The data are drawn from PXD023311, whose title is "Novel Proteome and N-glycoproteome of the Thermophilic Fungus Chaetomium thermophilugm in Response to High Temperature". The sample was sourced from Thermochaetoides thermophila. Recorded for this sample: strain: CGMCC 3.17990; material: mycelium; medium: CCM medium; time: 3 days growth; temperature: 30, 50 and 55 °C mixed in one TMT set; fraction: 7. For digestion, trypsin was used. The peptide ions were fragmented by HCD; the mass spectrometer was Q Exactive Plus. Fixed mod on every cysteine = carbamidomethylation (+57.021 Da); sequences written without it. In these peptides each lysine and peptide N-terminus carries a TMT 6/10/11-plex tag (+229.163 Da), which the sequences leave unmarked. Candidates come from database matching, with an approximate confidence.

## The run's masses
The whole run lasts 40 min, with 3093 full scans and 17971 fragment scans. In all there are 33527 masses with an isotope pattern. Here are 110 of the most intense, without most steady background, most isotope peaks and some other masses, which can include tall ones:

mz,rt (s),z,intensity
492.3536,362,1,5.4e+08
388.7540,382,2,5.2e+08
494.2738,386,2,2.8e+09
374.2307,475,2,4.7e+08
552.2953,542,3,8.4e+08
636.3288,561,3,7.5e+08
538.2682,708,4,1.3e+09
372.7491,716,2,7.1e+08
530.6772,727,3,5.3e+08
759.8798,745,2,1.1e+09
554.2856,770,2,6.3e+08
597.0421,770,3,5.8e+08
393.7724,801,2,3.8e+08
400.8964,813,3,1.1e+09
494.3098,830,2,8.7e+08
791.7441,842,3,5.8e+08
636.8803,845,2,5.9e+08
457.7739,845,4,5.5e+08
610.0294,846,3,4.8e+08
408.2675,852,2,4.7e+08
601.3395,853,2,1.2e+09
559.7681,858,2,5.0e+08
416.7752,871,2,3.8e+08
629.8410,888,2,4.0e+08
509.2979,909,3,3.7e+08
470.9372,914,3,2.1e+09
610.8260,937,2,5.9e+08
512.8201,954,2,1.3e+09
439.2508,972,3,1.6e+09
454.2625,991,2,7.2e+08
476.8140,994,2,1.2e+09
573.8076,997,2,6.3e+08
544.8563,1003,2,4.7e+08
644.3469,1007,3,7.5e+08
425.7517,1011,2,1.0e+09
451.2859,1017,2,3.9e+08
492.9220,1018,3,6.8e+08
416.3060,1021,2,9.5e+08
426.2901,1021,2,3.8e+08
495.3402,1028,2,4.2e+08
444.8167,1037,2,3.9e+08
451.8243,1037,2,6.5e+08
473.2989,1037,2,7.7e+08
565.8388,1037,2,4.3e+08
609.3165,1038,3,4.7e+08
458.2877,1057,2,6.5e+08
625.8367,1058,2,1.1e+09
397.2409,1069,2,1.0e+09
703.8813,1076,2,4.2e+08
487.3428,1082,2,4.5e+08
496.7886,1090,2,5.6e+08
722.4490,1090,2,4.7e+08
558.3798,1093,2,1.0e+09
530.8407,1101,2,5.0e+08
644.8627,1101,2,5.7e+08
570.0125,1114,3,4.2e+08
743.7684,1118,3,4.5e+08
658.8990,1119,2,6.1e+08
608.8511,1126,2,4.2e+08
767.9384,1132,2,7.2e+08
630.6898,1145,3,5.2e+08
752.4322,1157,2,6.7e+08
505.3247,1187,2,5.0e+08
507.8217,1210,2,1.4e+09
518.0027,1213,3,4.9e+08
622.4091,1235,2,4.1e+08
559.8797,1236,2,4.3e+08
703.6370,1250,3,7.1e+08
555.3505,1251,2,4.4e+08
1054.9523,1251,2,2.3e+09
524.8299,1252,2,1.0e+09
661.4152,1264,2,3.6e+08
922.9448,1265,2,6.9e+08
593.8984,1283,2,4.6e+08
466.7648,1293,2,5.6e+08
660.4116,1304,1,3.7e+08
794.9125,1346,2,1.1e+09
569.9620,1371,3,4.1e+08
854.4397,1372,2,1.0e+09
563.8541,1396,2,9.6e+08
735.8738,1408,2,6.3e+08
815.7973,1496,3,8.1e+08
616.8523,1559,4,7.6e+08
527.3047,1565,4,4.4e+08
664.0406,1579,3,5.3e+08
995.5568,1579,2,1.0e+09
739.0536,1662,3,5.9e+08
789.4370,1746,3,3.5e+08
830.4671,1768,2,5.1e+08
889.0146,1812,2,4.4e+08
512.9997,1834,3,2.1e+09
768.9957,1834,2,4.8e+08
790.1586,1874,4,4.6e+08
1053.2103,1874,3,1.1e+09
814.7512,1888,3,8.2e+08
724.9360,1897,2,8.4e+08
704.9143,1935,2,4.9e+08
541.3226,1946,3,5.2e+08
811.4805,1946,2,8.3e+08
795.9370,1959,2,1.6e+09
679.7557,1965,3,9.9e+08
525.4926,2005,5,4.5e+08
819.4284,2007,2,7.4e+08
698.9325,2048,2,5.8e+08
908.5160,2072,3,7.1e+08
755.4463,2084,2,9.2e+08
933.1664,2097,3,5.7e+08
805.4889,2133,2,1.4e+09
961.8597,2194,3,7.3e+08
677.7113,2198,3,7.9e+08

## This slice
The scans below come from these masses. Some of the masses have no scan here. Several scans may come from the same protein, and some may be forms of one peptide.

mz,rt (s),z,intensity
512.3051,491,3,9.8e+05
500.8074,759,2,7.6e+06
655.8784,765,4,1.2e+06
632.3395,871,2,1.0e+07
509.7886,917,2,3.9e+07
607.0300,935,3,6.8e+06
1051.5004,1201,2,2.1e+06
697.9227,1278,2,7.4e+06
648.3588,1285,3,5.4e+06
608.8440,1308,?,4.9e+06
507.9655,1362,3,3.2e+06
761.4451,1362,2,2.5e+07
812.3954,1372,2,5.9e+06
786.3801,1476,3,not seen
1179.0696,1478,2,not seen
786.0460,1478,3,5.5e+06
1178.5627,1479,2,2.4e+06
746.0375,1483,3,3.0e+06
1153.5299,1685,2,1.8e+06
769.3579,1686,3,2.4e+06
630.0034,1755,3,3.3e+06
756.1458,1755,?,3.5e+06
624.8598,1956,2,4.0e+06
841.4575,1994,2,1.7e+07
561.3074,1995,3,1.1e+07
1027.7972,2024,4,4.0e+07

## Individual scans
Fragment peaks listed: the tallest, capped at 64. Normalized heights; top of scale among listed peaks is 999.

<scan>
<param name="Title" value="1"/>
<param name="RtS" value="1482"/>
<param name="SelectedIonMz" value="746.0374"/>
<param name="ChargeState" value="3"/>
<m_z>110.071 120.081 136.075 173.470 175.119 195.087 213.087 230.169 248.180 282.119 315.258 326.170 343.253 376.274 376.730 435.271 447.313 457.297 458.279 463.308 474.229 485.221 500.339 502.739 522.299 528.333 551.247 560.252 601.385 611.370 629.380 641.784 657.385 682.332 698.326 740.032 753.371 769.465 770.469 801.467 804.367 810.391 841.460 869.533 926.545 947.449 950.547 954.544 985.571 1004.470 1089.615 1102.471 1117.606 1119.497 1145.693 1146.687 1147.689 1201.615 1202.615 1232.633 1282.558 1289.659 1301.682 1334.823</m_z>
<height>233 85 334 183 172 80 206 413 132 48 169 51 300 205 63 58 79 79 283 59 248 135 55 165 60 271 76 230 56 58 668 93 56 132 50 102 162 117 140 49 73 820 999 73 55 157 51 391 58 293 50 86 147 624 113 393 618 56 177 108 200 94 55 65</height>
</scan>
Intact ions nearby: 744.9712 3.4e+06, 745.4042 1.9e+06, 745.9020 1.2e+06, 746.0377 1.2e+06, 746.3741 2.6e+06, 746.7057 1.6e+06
Annotation:
ion	m/z
y1 +R	175.119
y3 +IF	435.271
y4 +S	522.299
y5 +C	682.332
y6 +A	753.371
y7 +G	810.391
y8 +H	947.449
y8 2+	474.229
y9 +G	1004.470
y9 2+	502.739
y10 +N(+0.98)	1119.497
y10 2+	560.252
y11 +Y	1282.558
y11 2+	641.784
y12 2+ +L	698.326
y14 2+ +PD	804.367
b1 +L	343.253
b2 +N	457.297
b3 +A	528.333
b4 +T	629.380
b6 +PD	841.460
b7 +L	954.544
b8 +Y	1117.606
b9 +N(+0.98)	1232.633
b10 +G	1289.659
y10-NH3	1102.471
y10-H2O 2+	551.247
b4-H2O	611.370
a1	315.258
a3	500.339
a4	601.385
a7	926.545
a8	1089.615
precursor-H2O 3+	740.032
internal-GH	195.087
internal-PD	213.087
internal-PDL	326.170
Imm-H	110.071
Imm-F	120.081
Imm-Y	136.075
cleaved tag	230.169
Top candidate: LNATPDLYN(+0.98)GHGACSIFR
Chance of being right: 99%

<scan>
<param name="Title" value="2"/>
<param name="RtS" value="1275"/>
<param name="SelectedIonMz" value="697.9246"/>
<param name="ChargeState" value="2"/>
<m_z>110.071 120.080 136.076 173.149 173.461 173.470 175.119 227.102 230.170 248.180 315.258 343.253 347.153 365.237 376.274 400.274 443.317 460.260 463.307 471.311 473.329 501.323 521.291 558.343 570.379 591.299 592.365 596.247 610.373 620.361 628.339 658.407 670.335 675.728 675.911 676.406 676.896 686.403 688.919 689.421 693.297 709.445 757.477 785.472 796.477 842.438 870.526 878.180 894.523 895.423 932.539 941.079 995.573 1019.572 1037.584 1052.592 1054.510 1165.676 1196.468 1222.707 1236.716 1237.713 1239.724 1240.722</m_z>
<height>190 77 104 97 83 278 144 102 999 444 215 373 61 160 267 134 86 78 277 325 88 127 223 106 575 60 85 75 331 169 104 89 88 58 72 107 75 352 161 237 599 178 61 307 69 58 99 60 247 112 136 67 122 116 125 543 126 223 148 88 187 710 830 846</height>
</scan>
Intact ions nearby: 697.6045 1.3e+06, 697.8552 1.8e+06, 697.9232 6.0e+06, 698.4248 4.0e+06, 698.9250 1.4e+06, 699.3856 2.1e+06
Annotation:
ion	m/z
y1 +K	376.274
y2 +S	463.307
y3 +F	610.373
y4 +V	709.445
y6 +GQ	894.523
y7 +T	995.573
y8 +G	1052.592
b1 +L	343.253
b2 +G	400.274
b3 +T	501.323
b4 +G	558.343
b5 +Q	686.403
b6 +V	785.472
b7 +F	932.539
b8 +S	1019.572
y3-H2O	592.365
a1	315.258
a3	473.329
a5	658.407
a6	757.477
precursor-H2O 2+	688.919
Imm-F	120.080
cleaved tag	230.170
precursor-H2O 2+ M+1	689.421
Top candidate: LGTGQVFSK
Chance of being right: 99%

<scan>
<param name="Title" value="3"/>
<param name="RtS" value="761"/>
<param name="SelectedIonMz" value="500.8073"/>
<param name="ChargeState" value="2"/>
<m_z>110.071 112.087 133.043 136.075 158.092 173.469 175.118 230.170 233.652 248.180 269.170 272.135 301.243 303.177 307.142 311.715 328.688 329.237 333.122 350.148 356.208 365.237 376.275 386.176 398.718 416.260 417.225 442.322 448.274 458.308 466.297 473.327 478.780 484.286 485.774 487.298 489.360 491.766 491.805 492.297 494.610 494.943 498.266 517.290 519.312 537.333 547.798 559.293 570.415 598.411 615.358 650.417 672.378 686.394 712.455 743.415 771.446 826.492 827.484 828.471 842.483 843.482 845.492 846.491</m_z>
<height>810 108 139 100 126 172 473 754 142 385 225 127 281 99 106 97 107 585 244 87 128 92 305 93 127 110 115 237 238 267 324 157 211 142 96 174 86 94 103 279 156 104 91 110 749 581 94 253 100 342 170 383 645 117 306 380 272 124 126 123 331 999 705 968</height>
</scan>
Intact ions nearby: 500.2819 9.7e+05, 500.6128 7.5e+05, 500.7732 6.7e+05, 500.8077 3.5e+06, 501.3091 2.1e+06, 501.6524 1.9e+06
Annotation:
ion	m/z
y1 +R	175.118
y5	559.293
y6 +I	672.378
b1 +V	329.237
b2 +I	442.322
b4 +GV	598.411
b5 +N	712.455
b6 +N	826.492
y1-NH3	158.092
y2-NH3	272.135
y3-NH3	386.176
a1	301.243
a4	570.415
precursor-H2O 2+	491.805
precursor-NH3 2+	492.297
Imm-R-NH3	112.087
cleaved tag	230.170
Top candidate: VIGVNNR
Chance of being right: 98%
Probable second peptide in the scan: FAAHTGAQAIAGR (3+), giving y3 303.177, y4 416.260, b2 448.274, y5 487.298, b3 519.312, y6 615.358, y7 686.394, y8 743.415

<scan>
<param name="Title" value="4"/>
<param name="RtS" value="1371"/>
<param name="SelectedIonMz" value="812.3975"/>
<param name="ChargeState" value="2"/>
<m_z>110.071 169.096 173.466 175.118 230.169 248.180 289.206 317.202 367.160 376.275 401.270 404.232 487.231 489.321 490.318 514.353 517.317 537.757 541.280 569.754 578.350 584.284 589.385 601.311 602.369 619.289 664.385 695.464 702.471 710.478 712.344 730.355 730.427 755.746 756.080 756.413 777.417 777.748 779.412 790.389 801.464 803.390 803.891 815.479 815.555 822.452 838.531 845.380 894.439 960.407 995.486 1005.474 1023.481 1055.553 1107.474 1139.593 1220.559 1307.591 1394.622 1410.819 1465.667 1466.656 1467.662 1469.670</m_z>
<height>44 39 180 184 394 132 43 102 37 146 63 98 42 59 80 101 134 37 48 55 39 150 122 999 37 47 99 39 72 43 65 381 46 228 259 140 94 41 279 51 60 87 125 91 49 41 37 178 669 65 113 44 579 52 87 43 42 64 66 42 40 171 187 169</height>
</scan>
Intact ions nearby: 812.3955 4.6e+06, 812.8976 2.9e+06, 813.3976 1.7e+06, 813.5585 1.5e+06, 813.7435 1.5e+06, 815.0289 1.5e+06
Annotation:
ion	m/z
y1 +R	175.118
y5	601.311
y6 +E	730.355
y7 +D	845.380
y8 +D	960.407
y9 +F	1107.474
y10 +L	1220.559
y11 +S	1307.591
b1 +S	317.202
b2 +S	404.232
b3 +L	517.317
b4 +F	664.385
b5 +D	779.412
b6 +D	894.439
b7 +E	1023.481
y4-NH3	487.231
y5-NH3	584.284
y6-H2O	712.344
b7-H2O	1005.474
a1	289.206
a3	489.321
a7	995.486
precursor-H2O 2+	803.390
cleaved tag	230.169
precursor-H2O 2+ M+1	803.891
Top candidate: SSLFDDEPPMTR
Chance of being right: 99%

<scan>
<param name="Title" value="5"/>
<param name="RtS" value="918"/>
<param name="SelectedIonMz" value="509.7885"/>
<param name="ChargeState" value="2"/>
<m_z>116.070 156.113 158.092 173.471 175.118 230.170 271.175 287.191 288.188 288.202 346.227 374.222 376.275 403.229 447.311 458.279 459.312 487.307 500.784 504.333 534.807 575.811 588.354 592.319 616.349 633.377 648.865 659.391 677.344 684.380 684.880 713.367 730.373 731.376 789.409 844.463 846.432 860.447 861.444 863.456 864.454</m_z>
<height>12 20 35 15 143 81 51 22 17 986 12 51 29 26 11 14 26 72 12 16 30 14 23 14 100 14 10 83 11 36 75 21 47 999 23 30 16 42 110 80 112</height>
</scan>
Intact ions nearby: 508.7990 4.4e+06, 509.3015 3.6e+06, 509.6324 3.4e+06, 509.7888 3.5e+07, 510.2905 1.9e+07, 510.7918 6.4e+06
Annotation:
ion	m/z
y1 +R	175.118
y2 +L	288.202
y3 +D	403.229
b1 +G	287.191
b2 +S	374.222
b3 +I	487.307
b4 +E	616.349
b5 +D	731.376
b6 +L	844.463
y1-NH3	158.092
y2-NH3	271.175
b5-H2O	713.367
a2	346.227
a3	459.312
a4	588.354
precursor-H2O 2+	500.784
cleaved tag	230.170
Top candidate: GSIEDLR
Chance of being right: 99%

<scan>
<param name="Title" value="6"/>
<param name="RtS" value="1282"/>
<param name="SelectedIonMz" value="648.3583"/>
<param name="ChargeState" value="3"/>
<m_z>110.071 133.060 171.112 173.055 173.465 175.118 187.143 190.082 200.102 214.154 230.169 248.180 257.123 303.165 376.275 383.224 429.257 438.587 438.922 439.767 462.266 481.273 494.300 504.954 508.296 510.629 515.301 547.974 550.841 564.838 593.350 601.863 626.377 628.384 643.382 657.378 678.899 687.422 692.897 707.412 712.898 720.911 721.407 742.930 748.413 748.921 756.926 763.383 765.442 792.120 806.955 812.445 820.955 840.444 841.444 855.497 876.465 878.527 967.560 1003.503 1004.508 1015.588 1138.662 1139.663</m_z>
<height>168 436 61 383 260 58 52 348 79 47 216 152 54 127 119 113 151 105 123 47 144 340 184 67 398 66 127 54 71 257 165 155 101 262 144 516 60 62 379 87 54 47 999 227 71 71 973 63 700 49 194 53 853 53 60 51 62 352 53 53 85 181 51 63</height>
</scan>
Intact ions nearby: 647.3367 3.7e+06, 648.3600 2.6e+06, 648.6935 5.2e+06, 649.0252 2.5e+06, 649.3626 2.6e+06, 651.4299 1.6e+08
Annotation:
ion	m/z
y1 +N	133.060
y2 +G	190.082
y3 +L	303.165
b3 +GEV	515.301
b4 +I	628.384
b5 +H	765.442
b5 2+	383.224
b6 +I	878.527
b6 2+	439.767
b7 +H	1015.588
b7 2+	508.296
b8 2+ +L	564.838
b9 2+ +G	593.350
b10 2+ +Q	657.378
b11 2+ +A	692.897
b12 2+ +G	721.407
b13 2+ +A	756.926
b14 2+ +Q	820.955
y2-NH3	173.055
b12-NH3 2+	712.898
b13-NH3 2+	748.413
b14-NH3 2+	812.445
internal-LG	171.112
internal-QA	200.102
internal-GQA	257.123
Imm-H	110.071
cleaved tag	230.169
b13-NH3 2+ M+1	748.921
Top candidate: GEVIHIHLGQAGAQLGN
Chance of being right: 99%

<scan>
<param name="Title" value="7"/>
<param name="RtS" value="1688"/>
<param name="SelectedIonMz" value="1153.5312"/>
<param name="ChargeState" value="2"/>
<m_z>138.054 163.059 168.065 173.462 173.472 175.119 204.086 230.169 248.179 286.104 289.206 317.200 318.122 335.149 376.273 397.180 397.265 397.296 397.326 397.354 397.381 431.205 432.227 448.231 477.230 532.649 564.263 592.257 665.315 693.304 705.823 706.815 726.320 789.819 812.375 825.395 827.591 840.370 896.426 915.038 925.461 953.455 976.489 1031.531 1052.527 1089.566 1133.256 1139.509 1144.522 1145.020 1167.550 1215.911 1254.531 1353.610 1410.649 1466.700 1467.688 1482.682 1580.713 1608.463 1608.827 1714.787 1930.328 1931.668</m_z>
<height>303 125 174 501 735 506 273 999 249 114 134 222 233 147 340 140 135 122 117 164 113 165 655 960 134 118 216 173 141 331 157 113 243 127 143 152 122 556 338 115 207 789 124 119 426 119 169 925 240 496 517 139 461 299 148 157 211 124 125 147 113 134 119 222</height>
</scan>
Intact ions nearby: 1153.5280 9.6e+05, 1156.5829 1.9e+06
Annotation:
ion	m/z
y1 +R	175.119
y2 +C	335.149
y3 +I	448.231
y5 +YD	726.320
y6 +V	825.395
y7 +A	896.426
y9 +NE	1139.509
y10 +D	1254.531
y11 +V	1353.610
y12 +L	1466.700
y14 +TF	1714.787
b1 +S	317.200
b2 +D	432.227
b3 +C	592.257
b4 +T	693.304
b5 +F	840.370
b6 +L	953.455
b7 +V	1052.527
b8 +D	1167.550
y2-NH3	318.122
y3-NH3	431.205
a1	289.206
a3	564.263
a5	812.375
a6	925.461
precursor-H2O 2+	1144.522
precursor-NH3 2+	1145.020
cleaved tag	230.169
Top candidate: SDCTFLVDNEAVYDICR
Chance of being right: 99%

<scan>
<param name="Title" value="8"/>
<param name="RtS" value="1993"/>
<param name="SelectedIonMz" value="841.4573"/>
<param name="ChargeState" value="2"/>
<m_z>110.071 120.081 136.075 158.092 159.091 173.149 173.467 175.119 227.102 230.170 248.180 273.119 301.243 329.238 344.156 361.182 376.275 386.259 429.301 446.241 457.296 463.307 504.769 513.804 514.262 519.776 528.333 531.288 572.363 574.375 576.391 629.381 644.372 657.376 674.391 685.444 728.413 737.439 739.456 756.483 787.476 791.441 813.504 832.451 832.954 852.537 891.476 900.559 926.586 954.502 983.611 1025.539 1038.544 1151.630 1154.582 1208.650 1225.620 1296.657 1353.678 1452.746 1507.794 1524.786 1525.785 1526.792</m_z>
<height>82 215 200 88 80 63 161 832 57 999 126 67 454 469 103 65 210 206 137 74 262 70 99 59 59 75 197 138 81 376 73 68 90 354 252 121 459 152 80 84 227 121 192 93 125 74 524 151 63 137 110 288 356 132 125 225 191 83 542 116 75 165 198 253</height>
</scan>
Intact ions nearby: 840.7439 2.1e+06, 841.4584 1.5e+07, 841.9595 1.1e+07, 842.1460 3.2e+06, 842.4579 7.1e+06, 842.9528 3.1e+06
Annotation:
ion	m/z
y1 +R	175.119
y3 +AD	361.182
y5 +GI	531.288
y6 +L	644.372
y7 +F	791.441
y8 +Y	954.502
y9 +A	1025.539
y10 +E	1154.582
y11 +A	1225.620
y12 +A	1296.657
y13 +G	1353.678
b1 +V	329.238
b2 +G	386.259
b3 +A	457.296
b4 +A	528.333
b5 +E	657.376
b6 +A	728.413
b7 +Y	891.476
b8 +F	1038.544
b9 +L	1151.630
b10 +G	1208.650
b13 +IAD	1507.794
y1-NH3	158.092
y2-NH3	273.119
y3-NH3	344.156
y5-NH3	514.262
a1	301.243
a3	429.301
a5	629.381
precursor-H2O 2+	832.451
Imm-F	120.081
Imm-Y	136.075
cleaved tag	230.170
precursor-H2O 2+ M+1	832.954
Top candidate: VGAAEAYFLGIADR
Chance of being right: 99%

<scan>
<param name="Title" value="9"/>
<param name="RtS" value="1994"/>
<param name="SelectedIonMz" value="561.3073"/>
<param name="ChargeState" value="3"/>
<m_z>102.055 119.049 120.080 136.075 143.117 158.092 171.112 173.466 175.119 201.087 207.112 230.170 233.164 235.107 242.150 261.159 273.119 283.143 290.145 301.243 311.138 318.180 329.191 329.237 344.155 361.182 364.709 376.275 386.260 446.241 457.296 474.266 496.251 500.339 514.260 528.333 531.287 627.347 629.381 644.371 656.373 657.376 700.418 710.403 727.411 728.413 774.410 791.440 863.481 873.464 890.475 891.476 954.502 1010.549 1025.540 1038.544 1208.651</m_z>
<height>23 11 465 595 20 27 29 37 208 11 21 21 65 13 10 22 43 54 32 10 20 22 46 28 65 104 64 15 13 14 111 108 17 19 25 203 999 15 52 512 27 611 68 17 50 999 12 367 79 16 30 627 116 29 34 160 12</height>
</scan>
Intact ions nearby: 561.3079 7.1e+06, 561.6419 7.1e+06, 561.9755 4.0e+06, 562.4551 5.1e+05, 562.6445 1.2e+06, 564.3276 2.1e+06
Same neutral mass as scan 8, at another charge and at about the same time. Shared peaks include that scan's b10, y1, y3, y5, y6, y7, y8 and y9.
Annotation:
ion	m/z
y1 +R	175.119
y2 +D	290.145
y3 +A	361.182
y4 +I	474.266
y5 +G	531.287
y6 +L	644.371
y7 +F	791.440
y8 +Y	954.502
y9 +A	1025.540
b1 +V	329.237
b2 +G	386.260
b3 +A	457.296
b4 +A	528.333
b5 +E	657.376
b6 +A	728.413
b7 +Y	891.476
b8 +F	1038.544
b10 +LG	1208.651
y1-NH3	158.092
y2-NH3	273.119
y3-NH3	344.155
y5-NH3	514.260
y6-NH3	627.347
y7-NH3	774.410
b6-H2O	710.403
b7-H2O	873.464
a1	301.243
a4	500.339
a5	629.381
a6	700.418
a7	863.481
a8	1010.549
internal-LG-CO	143.117
internal-LG	171.112
internal-AE	201.087
internal-AY-CO	207.112
internal-FL-CO	233.164
internal-AY	235.107
internal-GIA	242.150
internal-FL	261.159
internal-YF-CO	283.143
internal-YF	311.138
internal-FLG	318.180
Imm-E	102.055
Imm-F	120.080
Imm-Y	136.075
cleaved tag	230.170
Top candidate: VGAAEAYFLGIADR
Chance of being right: 99%

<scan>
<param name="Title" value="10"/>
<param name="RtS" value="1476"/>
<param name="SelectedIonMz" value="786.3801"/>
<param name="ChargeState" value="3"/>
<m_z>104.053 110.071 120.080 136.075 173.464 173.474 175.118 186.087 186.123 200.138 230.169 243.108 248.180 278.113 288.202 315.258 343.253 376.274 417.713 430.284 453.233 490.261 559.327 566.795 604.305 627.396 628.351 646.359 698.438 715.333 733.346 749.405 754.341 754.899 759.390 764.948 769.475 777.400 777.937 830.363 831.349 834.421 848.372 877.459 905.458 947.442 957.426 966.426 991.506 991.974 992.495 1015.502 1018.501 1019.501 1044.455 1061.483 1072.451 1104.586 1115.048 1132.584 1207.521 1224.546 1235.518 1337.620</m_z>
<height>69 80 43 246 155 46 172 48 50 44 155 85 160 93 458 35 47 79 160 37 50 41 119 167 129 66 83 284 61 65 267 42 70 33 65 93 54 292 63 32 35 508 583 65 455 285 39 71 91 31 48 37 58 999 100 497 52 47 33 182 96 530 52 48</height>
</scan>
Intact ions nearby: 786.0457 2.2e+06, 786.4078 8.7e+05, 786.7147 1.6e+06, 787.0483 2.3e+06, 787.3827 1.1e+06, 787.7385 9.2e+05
Annotation:
ion	m/z
y1 +R	175.118
y2 +L	288.202
y4 +SD	490.261
y5 +N	604.305
y6 +E	733.346
y7 +D	848.372
y8 +V	947.442
y9 +N	1061.483
y10 +Y	1224.546
y11 +I	1337.620
b1 +I	343.253
b2 +S	430.284
b3 +E	559.327
b4 +S	646.359
b5 +M	777.400
b6 +G	834.421
b7 +A	905.458
b8 +N	1019.501
b9 +I	1132.584
y6-H2O	715.333
y7-H2O	830.363
y7-NH3	831.349
y9-NH3	1044.455
y10-NH3	1207.521
b4-H2O	628.351
b5-H2O	759.390
a1	315.258
a5	749.405
a7	877.459
a8	991.506
a9	1104.586
internal-AN	186.087
internal-GAN	243.108
internal-YN	278.113
Imm-M	104.053
Imm-Y	136.075
cleaved tag	230.169
Top candidate: ISESMGANIYNVDENSDLR selected as M+1
Chance of being right: 99%

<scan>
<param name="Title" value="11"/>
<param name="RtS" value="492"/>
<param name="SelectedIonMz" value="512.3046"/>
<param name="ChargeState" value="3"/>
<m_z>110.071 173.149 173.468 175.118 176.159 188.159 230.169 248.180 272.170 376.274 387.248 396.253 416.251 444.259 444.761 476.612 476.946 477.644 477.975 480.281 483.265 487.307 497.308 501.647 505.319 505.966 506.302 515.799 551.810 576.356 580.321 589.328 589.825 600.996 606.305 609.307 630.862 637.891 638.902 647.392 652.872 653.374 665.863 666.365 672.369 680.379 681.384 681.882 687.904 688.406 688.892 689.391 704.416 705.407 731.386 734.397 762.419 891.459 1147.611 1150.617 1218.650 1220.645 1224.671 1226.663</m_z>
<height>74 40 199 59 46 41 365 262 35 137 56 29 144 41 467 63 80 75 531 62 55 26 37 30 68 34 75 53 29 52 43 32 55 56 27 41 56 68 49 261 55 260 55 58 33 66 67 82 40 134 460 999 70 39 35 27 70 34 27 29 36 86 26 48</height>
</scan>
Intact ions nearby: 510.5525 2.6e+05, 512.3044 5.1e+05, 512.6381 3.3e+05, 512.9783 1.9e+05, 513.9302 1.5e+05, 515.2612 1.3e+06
Annotation:
ion	m/z
y1 +K	376.274
y2 +E	505.319
y3 +A	576.356
y4 +Q	704.416
b3 2+ +KDE	416.251
b4 2+ +Q	480.281
b5 2+ +A	515.799
b6 2+ +E	580.321
y2-H2O	487.307
precursor-H2O 3+	506.302
cleaved tag	230.169
Top candidate: KDEQAEK
Chance of being right: 60%

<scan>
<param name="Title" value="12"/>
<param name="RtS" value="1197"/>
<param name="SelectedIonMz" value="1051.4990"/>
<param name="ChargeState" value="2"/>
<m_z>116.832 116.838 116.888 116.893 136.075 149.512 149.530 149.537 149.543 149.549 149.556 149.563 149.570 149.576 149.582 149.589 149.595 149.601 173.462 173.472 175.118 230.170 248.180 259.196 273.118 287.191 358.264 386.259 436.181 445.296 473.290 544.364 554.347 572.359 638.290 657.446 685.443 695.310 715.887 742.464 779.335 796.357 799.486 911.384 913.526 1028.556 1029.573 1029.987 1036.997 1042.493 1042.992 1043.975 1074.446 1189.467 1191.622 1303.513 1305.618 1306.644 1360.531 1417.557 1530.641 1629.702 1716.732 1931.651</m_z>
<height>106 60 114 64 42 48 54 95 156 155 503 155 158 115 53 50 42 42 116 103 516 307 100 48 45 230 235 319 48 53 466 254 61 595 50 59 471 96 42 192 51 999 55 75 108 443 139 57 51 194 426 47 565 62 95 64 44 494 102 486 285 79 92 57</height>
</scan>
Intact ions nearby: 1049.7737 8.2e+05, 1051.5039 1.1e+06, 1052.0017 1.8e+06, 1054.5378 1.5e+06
Annotation:
ion	m/z
y1 +R	175.118
y5	638.290
y6 +G	695.310
y7 +T	796.357
y8 +D	911.384
y9 +Y	1074.446
y10 +D	1189.467
y11 +N	1303.513
y12 +G	1360.531
y13 +G	1417.557
y14 +L	1530.641
y15 +V	1629.702
y16 +S	1716.732
b1 +G	287.191
b2 +V	386.259
b3 +S	473.290
b4 +V	572.359
b5 +L	685.443
b6 +G	742.464
b7 +G	799.486
b8 +N	913.526
b9 +D	1028.556
b10 +Y	1191.622
b11 +D	1306.644
y2-NH3	273.118
y3-NH3	436.181
y7-NH3	779.335
b4-H2O	554.347
a1	259.196
a2	358.264
a3	445.296
a4	544.364
a5	657.446
precursor-H2O 2+	1042.493
precursor-NH3 2+	1042.992
Imm-Y	136.075
cleaved tag	230.170
Top candidate: GVSVLGGNDYDTGGQYDR
Chance of being right: 99%

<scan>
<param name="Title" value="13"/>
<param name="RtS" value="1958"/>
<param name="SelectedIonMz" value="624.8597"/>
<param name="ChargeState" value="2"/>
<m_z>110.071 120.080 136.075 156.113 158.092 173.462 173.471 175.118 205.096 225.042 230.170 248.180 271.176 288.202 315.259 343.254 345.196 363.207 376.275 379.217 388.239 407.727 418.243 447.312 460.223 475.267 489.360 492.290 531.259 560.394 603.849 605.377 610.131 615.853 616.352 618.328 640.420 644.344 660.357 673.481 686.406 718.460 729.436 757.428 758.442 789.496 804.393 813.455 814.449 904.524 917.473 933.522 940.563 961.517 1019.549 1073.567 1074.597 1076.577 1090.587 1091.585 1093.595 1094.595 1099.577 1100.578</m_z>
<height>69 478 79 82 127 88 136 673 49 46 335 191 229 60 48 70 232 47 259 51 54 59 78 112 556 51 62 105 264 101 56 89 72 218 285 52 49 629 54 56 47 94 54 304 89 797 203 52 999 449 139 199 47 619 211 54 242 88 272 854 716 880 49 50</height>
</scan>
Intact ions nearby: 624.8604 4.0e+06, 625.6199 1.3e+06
Annotation:
ion	m/z
y1 +R	175.118
y2 +L	288.202
y4 +GF	492.290
y5 +L	605.377
y6 +L	718.460
y7 +A	789.496
y8 +D	904.524
b1 +D	345.196
b2 +D	460.223
b3 +A	531.259
b4 +L	644.344
b5 +L	757.428
b6 +G	814.449
b7 +F	961.517
b8 +L	1074.597
y1-NH3	158.092
y2-NH3	271.176
y3-NH3	418.243
y4-NH3	475.267
a5	729.436
a7	933.522
precursor-H2O 2+	615.853
precursor-NH3 2+	616.352
internal-GF	205.096
Imm-F	120.080
cleaved tag	230.170
Top candidate: DDALLGFLR
Chance of being right: 99%

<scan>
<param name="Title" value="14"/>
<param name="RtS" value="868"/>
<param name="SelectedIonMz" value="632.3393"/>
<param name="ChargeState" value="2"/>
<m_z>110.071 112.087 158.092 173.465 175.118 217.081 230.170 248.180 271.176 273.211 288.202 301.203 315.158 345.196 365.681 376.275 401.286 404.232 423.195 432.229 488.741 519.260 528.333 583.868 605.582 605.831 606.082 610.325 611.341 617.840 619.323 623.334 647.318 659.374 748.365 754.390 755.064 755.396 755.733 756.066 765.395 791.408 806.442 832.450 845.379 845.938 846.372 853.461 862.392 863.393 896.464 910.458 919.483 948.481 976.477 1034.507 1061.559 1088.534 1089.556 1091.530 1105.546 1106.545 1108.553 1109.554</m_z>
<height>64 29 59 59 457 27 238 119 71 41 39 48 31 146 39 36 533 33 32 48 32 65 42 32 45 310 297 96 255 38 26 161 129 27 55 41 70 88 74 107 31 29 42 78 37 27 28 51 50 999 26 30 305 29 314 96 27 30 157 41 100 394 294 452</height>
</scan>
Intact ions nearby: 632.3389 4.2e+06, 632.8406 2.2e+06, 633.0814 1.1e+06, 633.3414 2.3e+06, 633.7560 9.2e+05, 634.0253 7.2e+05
Annotation:
ion	m/z
y1 +R	175.118
y2 +L	288.202
y3 +L	401.286
y7	832.450
y8 +S	919.483
b1 +D	345.196
b2 +S	432.229
b3 +S	519.260
b4 +Q	647.318
b5 +T	748.365
b6 +D	863.393
b7 +L	976.477
b8 +L	1089.556
y1-NH3	158.092
y2-NH3	271.176
b6-H2O	845.379
b6-NH3	846.372
a2	404.232
a4	619.323
a7	948.481
a8	1061.559
precursor-H2O 2+	623.334
internal-TD	217.081
Imm-R-NH3	112.087
cleaved tag	230.170
Top candidate: DSSQTDLLR
Chance of being right: 99%

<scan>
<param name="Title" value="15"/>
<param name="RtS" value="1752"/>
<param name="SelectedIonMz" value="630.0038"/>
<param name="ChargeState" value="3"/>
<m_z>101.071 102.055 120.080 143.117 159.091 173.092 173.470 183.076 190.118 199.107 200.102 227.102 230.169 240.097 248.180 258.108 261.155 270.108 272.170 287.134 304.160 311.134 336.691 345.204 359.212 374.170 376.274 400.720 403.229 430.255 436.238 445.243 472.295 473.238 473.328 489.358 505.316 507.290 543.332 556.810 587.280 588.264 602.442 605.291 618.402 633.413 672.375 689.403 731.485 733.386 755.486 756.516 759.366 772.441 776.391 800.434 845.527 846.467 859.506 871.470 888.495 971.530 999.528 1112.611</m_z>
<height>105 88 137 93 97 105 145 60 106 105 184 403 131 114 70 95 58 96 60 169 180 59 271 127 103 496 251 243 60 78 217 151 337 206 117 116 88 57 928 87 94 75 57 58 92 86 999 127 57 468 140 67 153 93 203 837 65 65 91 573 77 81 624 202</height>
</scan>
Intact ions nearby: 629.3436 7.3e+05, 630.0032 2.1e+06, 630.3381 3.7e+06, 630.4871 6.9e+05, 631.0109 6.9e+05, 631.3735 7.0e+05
Annotation: no ion series assigned
Top candidate: no reliable match

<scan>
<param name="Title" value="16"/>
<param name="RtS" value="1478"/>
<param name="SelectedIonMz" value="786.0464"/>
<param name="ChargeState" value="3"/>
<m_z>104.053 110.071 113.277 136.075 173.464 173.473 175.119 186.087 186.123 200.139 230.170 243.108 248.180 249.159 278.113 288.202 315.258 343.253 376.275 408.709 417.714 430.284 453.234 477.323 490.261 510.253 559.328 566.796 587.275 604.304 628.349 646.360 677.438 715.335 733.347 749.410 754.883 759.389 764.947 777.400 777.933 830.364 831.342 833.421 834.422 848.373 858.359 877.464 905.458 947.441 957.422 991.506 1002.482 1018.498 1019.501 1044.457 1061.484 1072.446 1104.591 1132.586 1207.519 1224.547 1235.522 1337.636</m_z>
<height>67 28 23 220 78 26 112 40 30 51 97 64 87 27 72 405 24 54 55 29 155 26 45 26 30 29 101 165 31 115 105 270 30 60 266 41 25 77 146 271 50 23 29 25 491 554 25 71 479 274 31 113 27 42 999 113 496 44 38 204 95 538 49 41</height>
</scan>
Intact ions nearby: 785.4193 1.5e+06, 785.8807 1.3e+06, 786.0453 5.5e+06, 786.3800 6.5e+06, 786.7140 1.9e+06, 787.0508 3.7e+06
Annotation:
ion	m/z
y1 +R	175.119
y2 +L	288.202
y4 +SD	490.261
y5 +N	604.304
y6 +E	733.347
y7 +D	848.373
y8 +V	947.441
y9 +N	1061.484
y10 +Y	1224.547
y11 +I	1337.636
b1 +I	343.253
b2 +S	430.284
b3 +E	559.328
b4 +S	646.360
b5 +M	777.400
b6 +G	834.422
b7 +A	905.458
b8 +N	1019.501
b9 +I	1132.586
y5-NH3	587.275
y6-H2O	715.335
y7-H2O	830.364
y7-NH3	831.342
y9-NH3	1044.457
y10-NH3	1207.519
b4-H2O	628.349
b5-H2O	759.389
b8-NH3	1002.482
a1	315.258
a5	749.410
a7	877.464
a8	991.506
a9	1104.591
internal-AN	186.087
internal-GAN	243.108
internal-YN	278.113
Imm-M	104.053
Imm-Y	136.075
cleaved tag	230.170
Top candidate: ISESMGANIYNVDENSDLR
Chance of being right: 99%

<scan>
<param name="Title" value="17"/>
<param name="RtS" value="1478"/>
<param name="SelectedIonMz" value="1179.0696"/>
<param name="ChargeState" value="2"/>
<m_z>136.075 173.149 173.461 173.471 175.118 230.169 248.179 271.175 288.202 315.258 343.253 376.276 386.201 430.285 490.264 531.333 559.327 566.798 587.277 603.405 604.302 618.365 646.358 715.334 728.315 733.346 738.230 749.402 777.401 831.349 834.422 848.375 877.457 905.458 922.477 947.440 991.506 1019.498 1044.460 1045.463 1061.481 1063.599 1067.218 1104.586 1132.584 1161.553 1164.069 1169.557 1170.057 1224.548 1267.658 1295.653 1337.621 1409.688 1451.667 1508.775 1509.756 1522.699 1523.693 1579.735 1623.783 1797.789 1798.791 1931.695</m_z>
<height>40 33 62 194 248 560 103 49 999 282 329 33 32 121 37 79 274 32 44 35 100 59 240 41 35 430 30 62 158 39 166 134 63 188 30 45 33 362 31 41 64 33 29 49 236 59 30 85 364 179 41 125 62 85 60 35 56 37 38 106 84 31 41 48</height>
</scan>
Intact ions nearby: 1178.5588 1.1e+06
Annotation:
ion	m/z
y1 +R	175.118
y2 +L	288.202
y4 +SD	490.264
y5 +N	604.302
y6 +E	733.346
y7 +D	848.375
y8 +V	947.440
y9 +N	1061.481
y10 +Y	1224.548
y11 +I	1337.621
y12 +N	1451.667
y13 +A	1522.699
y14 +G	1579.735
y16 +SM	1797.789
b1 +I	343.253
b2 +S	430.285
b3 +E	559.327
b4 +S	646.358
b5 +M	777.401
b6 +G	834.422
b7 +A	905.458
b8 +N	1019.498
b9 +I	1132.584
b10 +Y	1295.653
b11 +N	1409.688
b13 +VD	1623.783
y2-NH3	271.175
y3-NH3	386.201
y5-NH3	587.277
y6-H2O	715.334
y7-NH3	831.349
y9-NH3	1044.460
a1	315.258
a3	531.333
a4	618.365
a5	749.402
a7	877.457
a8	991.506
a9	1104.586
a10	1267.658
precursor-H2O 2+	1169.557
precursor-NH3 2+	1170.057
Imm-Y	136.075
cleaved tag	230.169
y9-NH3 M+1	1045.463
y13 M+1	1523.693
y16 M+1	1798.791
Top candidate: ISESMGANIYNVDENSDLR selected as M+1
Chance of being right: 99%

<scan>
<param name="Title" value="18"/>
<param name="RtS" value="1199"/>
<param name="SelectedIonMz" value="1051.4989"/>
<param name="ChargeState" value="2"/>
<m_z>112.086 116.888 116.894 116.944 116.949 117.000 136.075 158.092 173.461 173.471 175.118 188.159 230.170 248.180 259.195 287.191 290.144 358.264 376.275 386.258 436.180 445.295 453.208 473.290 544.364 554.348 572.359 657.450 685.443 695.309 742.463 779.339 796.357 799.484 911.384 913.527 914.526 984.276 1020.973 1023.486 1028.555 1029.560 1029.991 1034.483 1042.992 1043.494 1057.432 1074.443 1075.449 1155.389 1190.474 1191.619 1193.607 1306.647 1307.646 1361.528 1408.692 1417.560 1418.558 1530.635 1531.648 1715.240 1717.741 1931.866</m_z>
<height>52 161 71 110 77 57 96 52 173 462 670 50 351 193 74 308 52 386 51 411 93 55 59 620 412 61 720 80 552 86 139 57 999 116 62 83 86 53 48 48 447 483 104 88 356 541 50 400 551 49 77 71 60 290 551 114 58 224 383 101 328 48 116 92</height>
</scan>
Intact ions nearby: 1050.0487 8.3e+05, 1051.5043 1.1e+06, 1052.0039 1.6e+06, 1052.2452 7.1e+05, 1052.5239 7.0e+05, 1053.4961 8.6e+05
The same precursor as scan 12 and at about the same time. Recurring here: that scan's b11, y1, y6, y7, y8, y9, y13 and y14.
Annotation:
ion	m/z
y1 +R	175.118
y2 +D	290.144
y3 +Y	453.208
y6 +GGQ	695.309
y7 +T	796.357
y8 +D	911.384
y9 +Y	1074.443
y13	1417.560
y14 +L	1530.635
b1 +G	287.191
b2 +V	386.258
b3 +S	473.290
b4 +V	572.359
b5 +L	685.443
b6 +G	742.463
b7 +G	799.484
b8 +N	913.527
b9 +D	1028.555
b10 +Y	1191.619
b11 +D	1306.647
y1-NH3	158.092
y3-NH3	436.180
b4-H2O	554.348
a1	259.195
a2	358.264
a3	445.295
a4	544.364
a5	657.450
precursor-NH3 2+	1042.992
Imm-R-NH3	112.086
Imm-Y	136.075
cleaved tag	230.170
b8 M+1	914.526
b9 M+1	1029.560
precursor-NH3 2+ M+1	1043.494
y13 M+1	1418.558
Top candidate: GVSVLGGNDYDTGGQYDR
Chance of being right: 99%

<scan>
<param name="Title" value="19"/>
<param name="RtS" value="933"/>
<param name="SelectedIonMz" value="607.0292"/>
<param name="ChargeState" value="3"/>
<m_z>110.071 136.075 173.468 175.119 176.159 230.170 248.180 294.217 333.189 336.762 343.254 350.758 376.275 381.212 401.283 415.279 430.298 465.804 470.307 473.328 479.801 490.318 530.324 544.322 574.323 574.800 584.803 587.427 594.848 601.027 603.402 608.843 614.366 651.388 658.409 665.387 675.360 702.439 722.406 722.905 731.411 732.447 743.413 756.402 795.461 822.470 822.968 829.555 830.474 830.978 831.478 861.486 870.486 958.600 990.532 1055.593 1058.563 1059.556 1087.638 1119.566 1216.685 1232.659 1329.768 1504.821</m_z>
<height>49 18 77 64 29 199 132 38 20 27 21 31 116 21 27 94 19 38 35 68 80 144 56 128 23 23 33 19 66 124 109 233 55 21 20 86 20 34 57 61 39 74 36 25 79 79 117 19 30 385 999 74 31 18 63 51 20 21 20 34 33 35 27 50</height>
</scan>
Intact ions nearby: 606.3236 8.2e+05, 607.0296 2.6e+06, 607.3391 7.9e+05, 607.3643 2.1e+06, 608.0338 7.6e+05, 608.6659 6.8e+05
Annotation:
ion	m/z
y1 +K	376.275
y2 +N	490.318
y3 +L	603.402
y4 +E	732.447
y5 +E	861.486
b6	958.600
b6 2+	479.801
b7 +E	1087.638
b7 2+	544.322
b8 +E	1216.685
b8 2+	608.843
b9 +L	1329.768
b9 2+	665.387
b10 2+ +N	722.406
precursor-H2O 3+	601.027
cleaved tag	230.170
b10 2+ M+1	722.905
Top candidate: SGVGKAEELNK
Chance of being right: 90%

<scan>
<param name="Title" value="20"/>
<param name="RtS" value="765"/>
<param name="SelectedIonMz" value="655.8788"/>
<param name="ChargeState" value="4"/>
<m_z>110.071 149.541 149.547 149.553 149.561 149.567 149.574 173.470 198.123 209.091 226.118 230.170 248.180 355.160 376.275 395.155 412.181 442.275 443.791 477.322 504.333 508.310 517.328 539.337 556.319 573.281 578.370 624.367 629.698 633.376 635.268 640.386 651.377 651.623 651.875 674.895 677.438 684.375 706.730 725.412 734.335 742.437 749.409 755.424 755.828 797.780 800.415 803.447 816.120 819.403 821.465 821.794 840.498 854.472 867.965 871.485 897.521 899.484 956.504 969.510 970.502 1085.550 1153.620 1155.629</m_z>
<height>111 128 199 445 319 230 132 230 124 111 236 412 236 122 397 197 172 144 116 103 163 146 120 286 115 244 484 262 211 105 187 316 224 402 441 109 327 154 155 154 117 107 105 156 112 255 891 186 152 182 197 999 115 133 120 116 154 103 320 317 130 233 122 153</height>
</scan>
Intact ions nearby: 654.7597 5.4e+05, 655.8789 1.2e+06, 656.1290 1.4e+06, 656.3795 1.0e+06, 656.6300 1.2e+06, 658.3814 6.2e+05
Annotation:
ion	m/z
y1 +K	376.275
y2 +Q	504.333
y3 +E	633.376
y7 2+	674.895
y9 2+ +QE	803.447
y10 2+ +E	867.965
b4 2+	443.791
b5 2+ +E	508.310
b10 3+	629.698
precursor-H2O 4+	651.377
precursor-NH3 4+	651.623
cleaved tag	230.170
precursor-NH3 4+ M+1	651.875
Top candidate: GKEIEQEKEQTEQK
Chance of being right: 99%

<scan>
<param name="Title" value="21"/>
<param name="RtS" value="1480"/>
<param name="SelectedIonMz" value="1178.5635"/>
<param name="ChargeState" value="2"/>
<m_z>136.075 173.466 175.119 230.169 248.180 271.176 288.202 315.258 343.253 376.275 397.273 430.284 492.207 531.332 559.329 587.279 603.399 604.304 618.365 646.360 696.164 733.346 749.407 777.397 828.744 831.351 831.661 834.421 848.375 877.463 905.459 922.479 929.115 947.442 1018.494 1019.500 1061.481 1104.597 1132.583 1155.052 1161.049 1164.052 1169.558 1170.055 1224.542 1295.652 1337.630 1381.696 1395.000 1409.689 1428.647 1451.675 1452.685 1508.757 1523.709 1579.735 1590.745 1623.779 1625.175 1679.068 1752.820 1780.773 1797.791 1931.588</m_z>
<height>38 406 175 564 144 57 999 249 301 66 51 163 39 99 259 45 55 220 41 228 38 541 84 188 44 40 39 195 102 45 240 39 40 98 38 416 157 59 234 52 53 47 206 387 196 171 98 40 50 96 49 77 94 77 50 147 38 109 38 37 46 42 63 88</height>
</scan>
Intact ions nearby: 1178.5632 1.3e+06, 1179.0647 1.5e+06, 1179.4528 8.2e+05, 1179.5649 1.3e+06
The same neutral mass as scan 16, at another charge and at about the same time. Recurring here: that scan's y2, y5, y6, y7, y8, y9, y10 and y11.
Annotation:
ion	m/z
y1 +R	175.119
y2 +L	288.202
y5 +NSD	604.304
y6 +E	733.346
y7 +D	848.375
y8 +V	947.442
y9 +N	1061.481
y10 +Y	1224.542
y11 +I	1337.630
y12 +N	1451.675
y14 +GA	1579.735
y16 +SM	1797.791
b1 +I	343.253
b2 +S	430.284
b3 +E	559.329
b4 +S	646.360
b5 +M	777.397
b6 +G	834.421
b7 +A	905.459
b8 +N	1019.500
b9 +I	1132.583
b10 +Y	1295.652
b11 +N	1409.689
b12 +V	1508.757
b13 +D	1623.779
b14 +E	1752.820
y2-NH3	271.176
y5-NH3	587.279
y7-NH3	831.351
y16-NH3	1780.773
a1	315.258
a3	531.332
a4	618.365
a5	749.407
a7	877.463
a9	1104.597
a11	1381.696
precursor-H2O 2+	1169.558
precursor-NH3 2+	1170.055
internal-YNVD	492.207
Imm-Y	136.075
cleaved tag	230.169
y12 M+1	1452.685
Top candidate: ISESMGANIYNVDENSDLR
Chance of being right: 99%

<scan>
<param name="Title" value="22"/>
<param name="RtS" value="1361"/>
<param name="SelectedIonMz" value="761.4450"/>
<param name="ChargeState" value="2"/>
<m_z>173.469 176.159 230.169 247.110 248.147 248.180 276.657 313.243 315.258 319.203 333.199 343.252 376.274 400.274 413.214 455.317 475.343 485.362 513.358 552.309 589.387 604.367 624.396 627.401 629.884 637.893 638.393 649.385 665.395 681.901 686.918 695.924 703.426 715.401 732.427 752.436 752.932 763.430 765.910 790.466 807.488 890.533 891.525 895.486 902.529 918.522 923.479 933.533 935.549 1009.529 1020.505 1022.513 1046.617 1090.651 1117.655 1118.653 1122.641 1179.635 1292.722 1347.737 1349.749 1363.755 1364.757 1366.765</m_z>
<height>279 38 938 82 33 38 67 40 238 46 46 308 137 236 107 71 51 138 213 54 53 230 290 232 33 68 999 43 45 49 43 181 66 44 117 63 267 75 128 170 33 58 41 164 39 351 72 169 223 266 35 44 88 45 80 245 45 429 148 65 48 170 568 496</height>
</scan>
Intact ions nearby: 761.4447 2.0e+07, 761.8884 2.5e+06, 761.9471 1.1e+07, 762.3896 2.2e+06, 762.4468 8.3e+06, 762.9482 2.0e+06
Annotation:
ion	m/z
y2 +PM	247.110
y3 +K	604.367
y4 +Q	732.427
y5 +Y	895.486
y6 +N	1009.529
y8 +GI	1179.635
b1 +I	343.252
b2 +G	400.274
b3 +I	513.358
b4 +N	627.401
b5 +Y	790.466
b6 +Q	918.522
b7 2+ +K	638.393
b8 2+ +P	686.918
y4-NH3	715.401
b7-NH3 2+	629.884
a1	315.258
a3	485.362
a6	890.533
precursor-H2O 2+	752.436
precursor-NH3 2+	752.932
internal-KP	455.317
internal-YQK	649.385
internal-NYQK	763.430
cleaved tag	230.169
Top candidate: IGINYQKPM
Chance of being right: 99%

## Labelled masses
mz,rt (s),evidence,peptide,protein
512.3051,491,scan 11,KDEQAEK (uncertain),"RNA polymerase II subunit B1 CTD phosphatase RPAP2 homolog (G0S870), if the peptide is right"
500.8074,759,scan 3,VIGVNNR,Multifunctional tryptophan biosynthesis protein (G0SFH6)
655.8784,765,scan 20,GKEIEQEKEQTEQK,Uncharacterized protein (G0S3C6)
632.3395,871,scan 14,DSSQTDLLR,Multifunctional tryptophan biosynthesis protein (G0SFH6)
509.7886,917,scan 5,GSIEDLR,Multifunctional tryptophan biosynthesis protein (G0SFH6)
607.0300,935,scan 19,SGVGKAEELNK,RNA polymerase II subunit B1 CTD phosphatase RPAP2 homolog (G0S870)
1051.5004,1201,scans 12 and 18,GVSVLGGNDYDTGGQYDR,Protein CFT1 (G0SCW0)
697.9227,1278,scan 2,LGTGQVFSK,Protein CFT1 (G0SCW0)
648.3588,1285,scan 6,GEVIHIHLGQAGAQLGN,Tubulin alpha chain (G0SHT4)
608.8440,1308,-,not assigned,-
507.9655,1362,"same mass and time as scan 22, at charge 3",IGINYQKPM,Tubulin alpha chain (G0SHT4)
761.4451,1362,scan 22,IGINYQKPM,Tubulin alpha chain (G0SHT4)
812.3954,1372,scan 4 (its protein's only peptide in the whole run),SSLFDDEPPMTR,Sorting nexin MVP1 (G0SFU7) (rests on one peptide)
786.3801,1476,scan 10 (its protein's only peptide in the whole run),ISESMGANIYNVDENSDLR selected as M+1,V-type proton ATPase subunit a (G0RYH7) (rests on one peptide)
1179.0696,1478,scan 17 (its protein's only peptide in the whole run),ISESMGANIYNVDENSDLR selected as M+1,V-type proton ATPase subunit a (G0RYH7) (rests on one peptide)
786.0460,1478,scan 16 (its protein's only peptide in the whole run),ISESMGANIYNVDENSDLR,V-type proton ATPase subunit a (G0RYH7) (rests on one peptide)
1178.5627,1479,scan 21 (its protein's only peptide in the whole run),ISESMGANIYNVDENSDLR,V-type proton ATPase subunit a (G0RYH7) (rests on one peptide)
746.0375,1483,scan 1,LNATPDLYN(+0.98)GHGACSIFR,Uncharacterized protein (G0S3C6)
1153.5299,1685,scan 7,SDCTFLVDNEAVYDICR,Tubulin alpha chain (G0SHT4)
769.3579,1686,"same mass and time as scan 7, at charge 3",SDCTFLVDNEAVYDICR,Tubulin alpha chain (G0SHT4)
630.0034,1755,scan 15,not assigned,-
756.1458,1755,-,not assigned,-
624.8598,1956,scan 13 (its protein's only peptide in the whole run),DDALLGFLR,Uncharacterized protein (G0RYM5) (rests on one peptide)
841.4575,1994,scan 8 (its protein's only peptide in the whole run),VGAAEAYFLGIADR,Uncharacterized protein (G0S2X0) (rests on one peptide)
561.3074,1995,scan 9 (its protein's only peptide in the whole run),VGAAEAYFLGIADR,Uncharacterized protein (G0S2X0) (rests on one peptide)
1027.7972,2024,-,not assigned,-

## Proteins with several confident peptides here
- Scans 1 and 20: 2 peptides of Uncharacterized protein (CTHT_0020530, G0S3C6, Chaetomium thermophilum). These scans cover residues 576-593 and 1013-1026 of its 1033 residues.
- Scans 2, 12 and 18: 2 peptides of Protein CFT1 (CTHT_0058560, G0SCW0, Chaetomium thermophilum). These scans cover residues 616-633 and 879-887 of its 1460 residues.
- Scans 3, 5 and 14: 3 peptides of Multifunctional tryptophan biosynthesis protein (CTHT_0070860, G0SFH6, Chaetomium thermophilum). These scans cover residues 346-352, 436-442 and 674-682 of its 775 residues.
- Scans 6, 7 and 22: 3 peptides of Tubulin alpha chain (CTHT_0073290, G0SHT4, Chaetomium thermophilum). These scans cover residues 3-19, 199-215 and 354-362 of its 454 residues.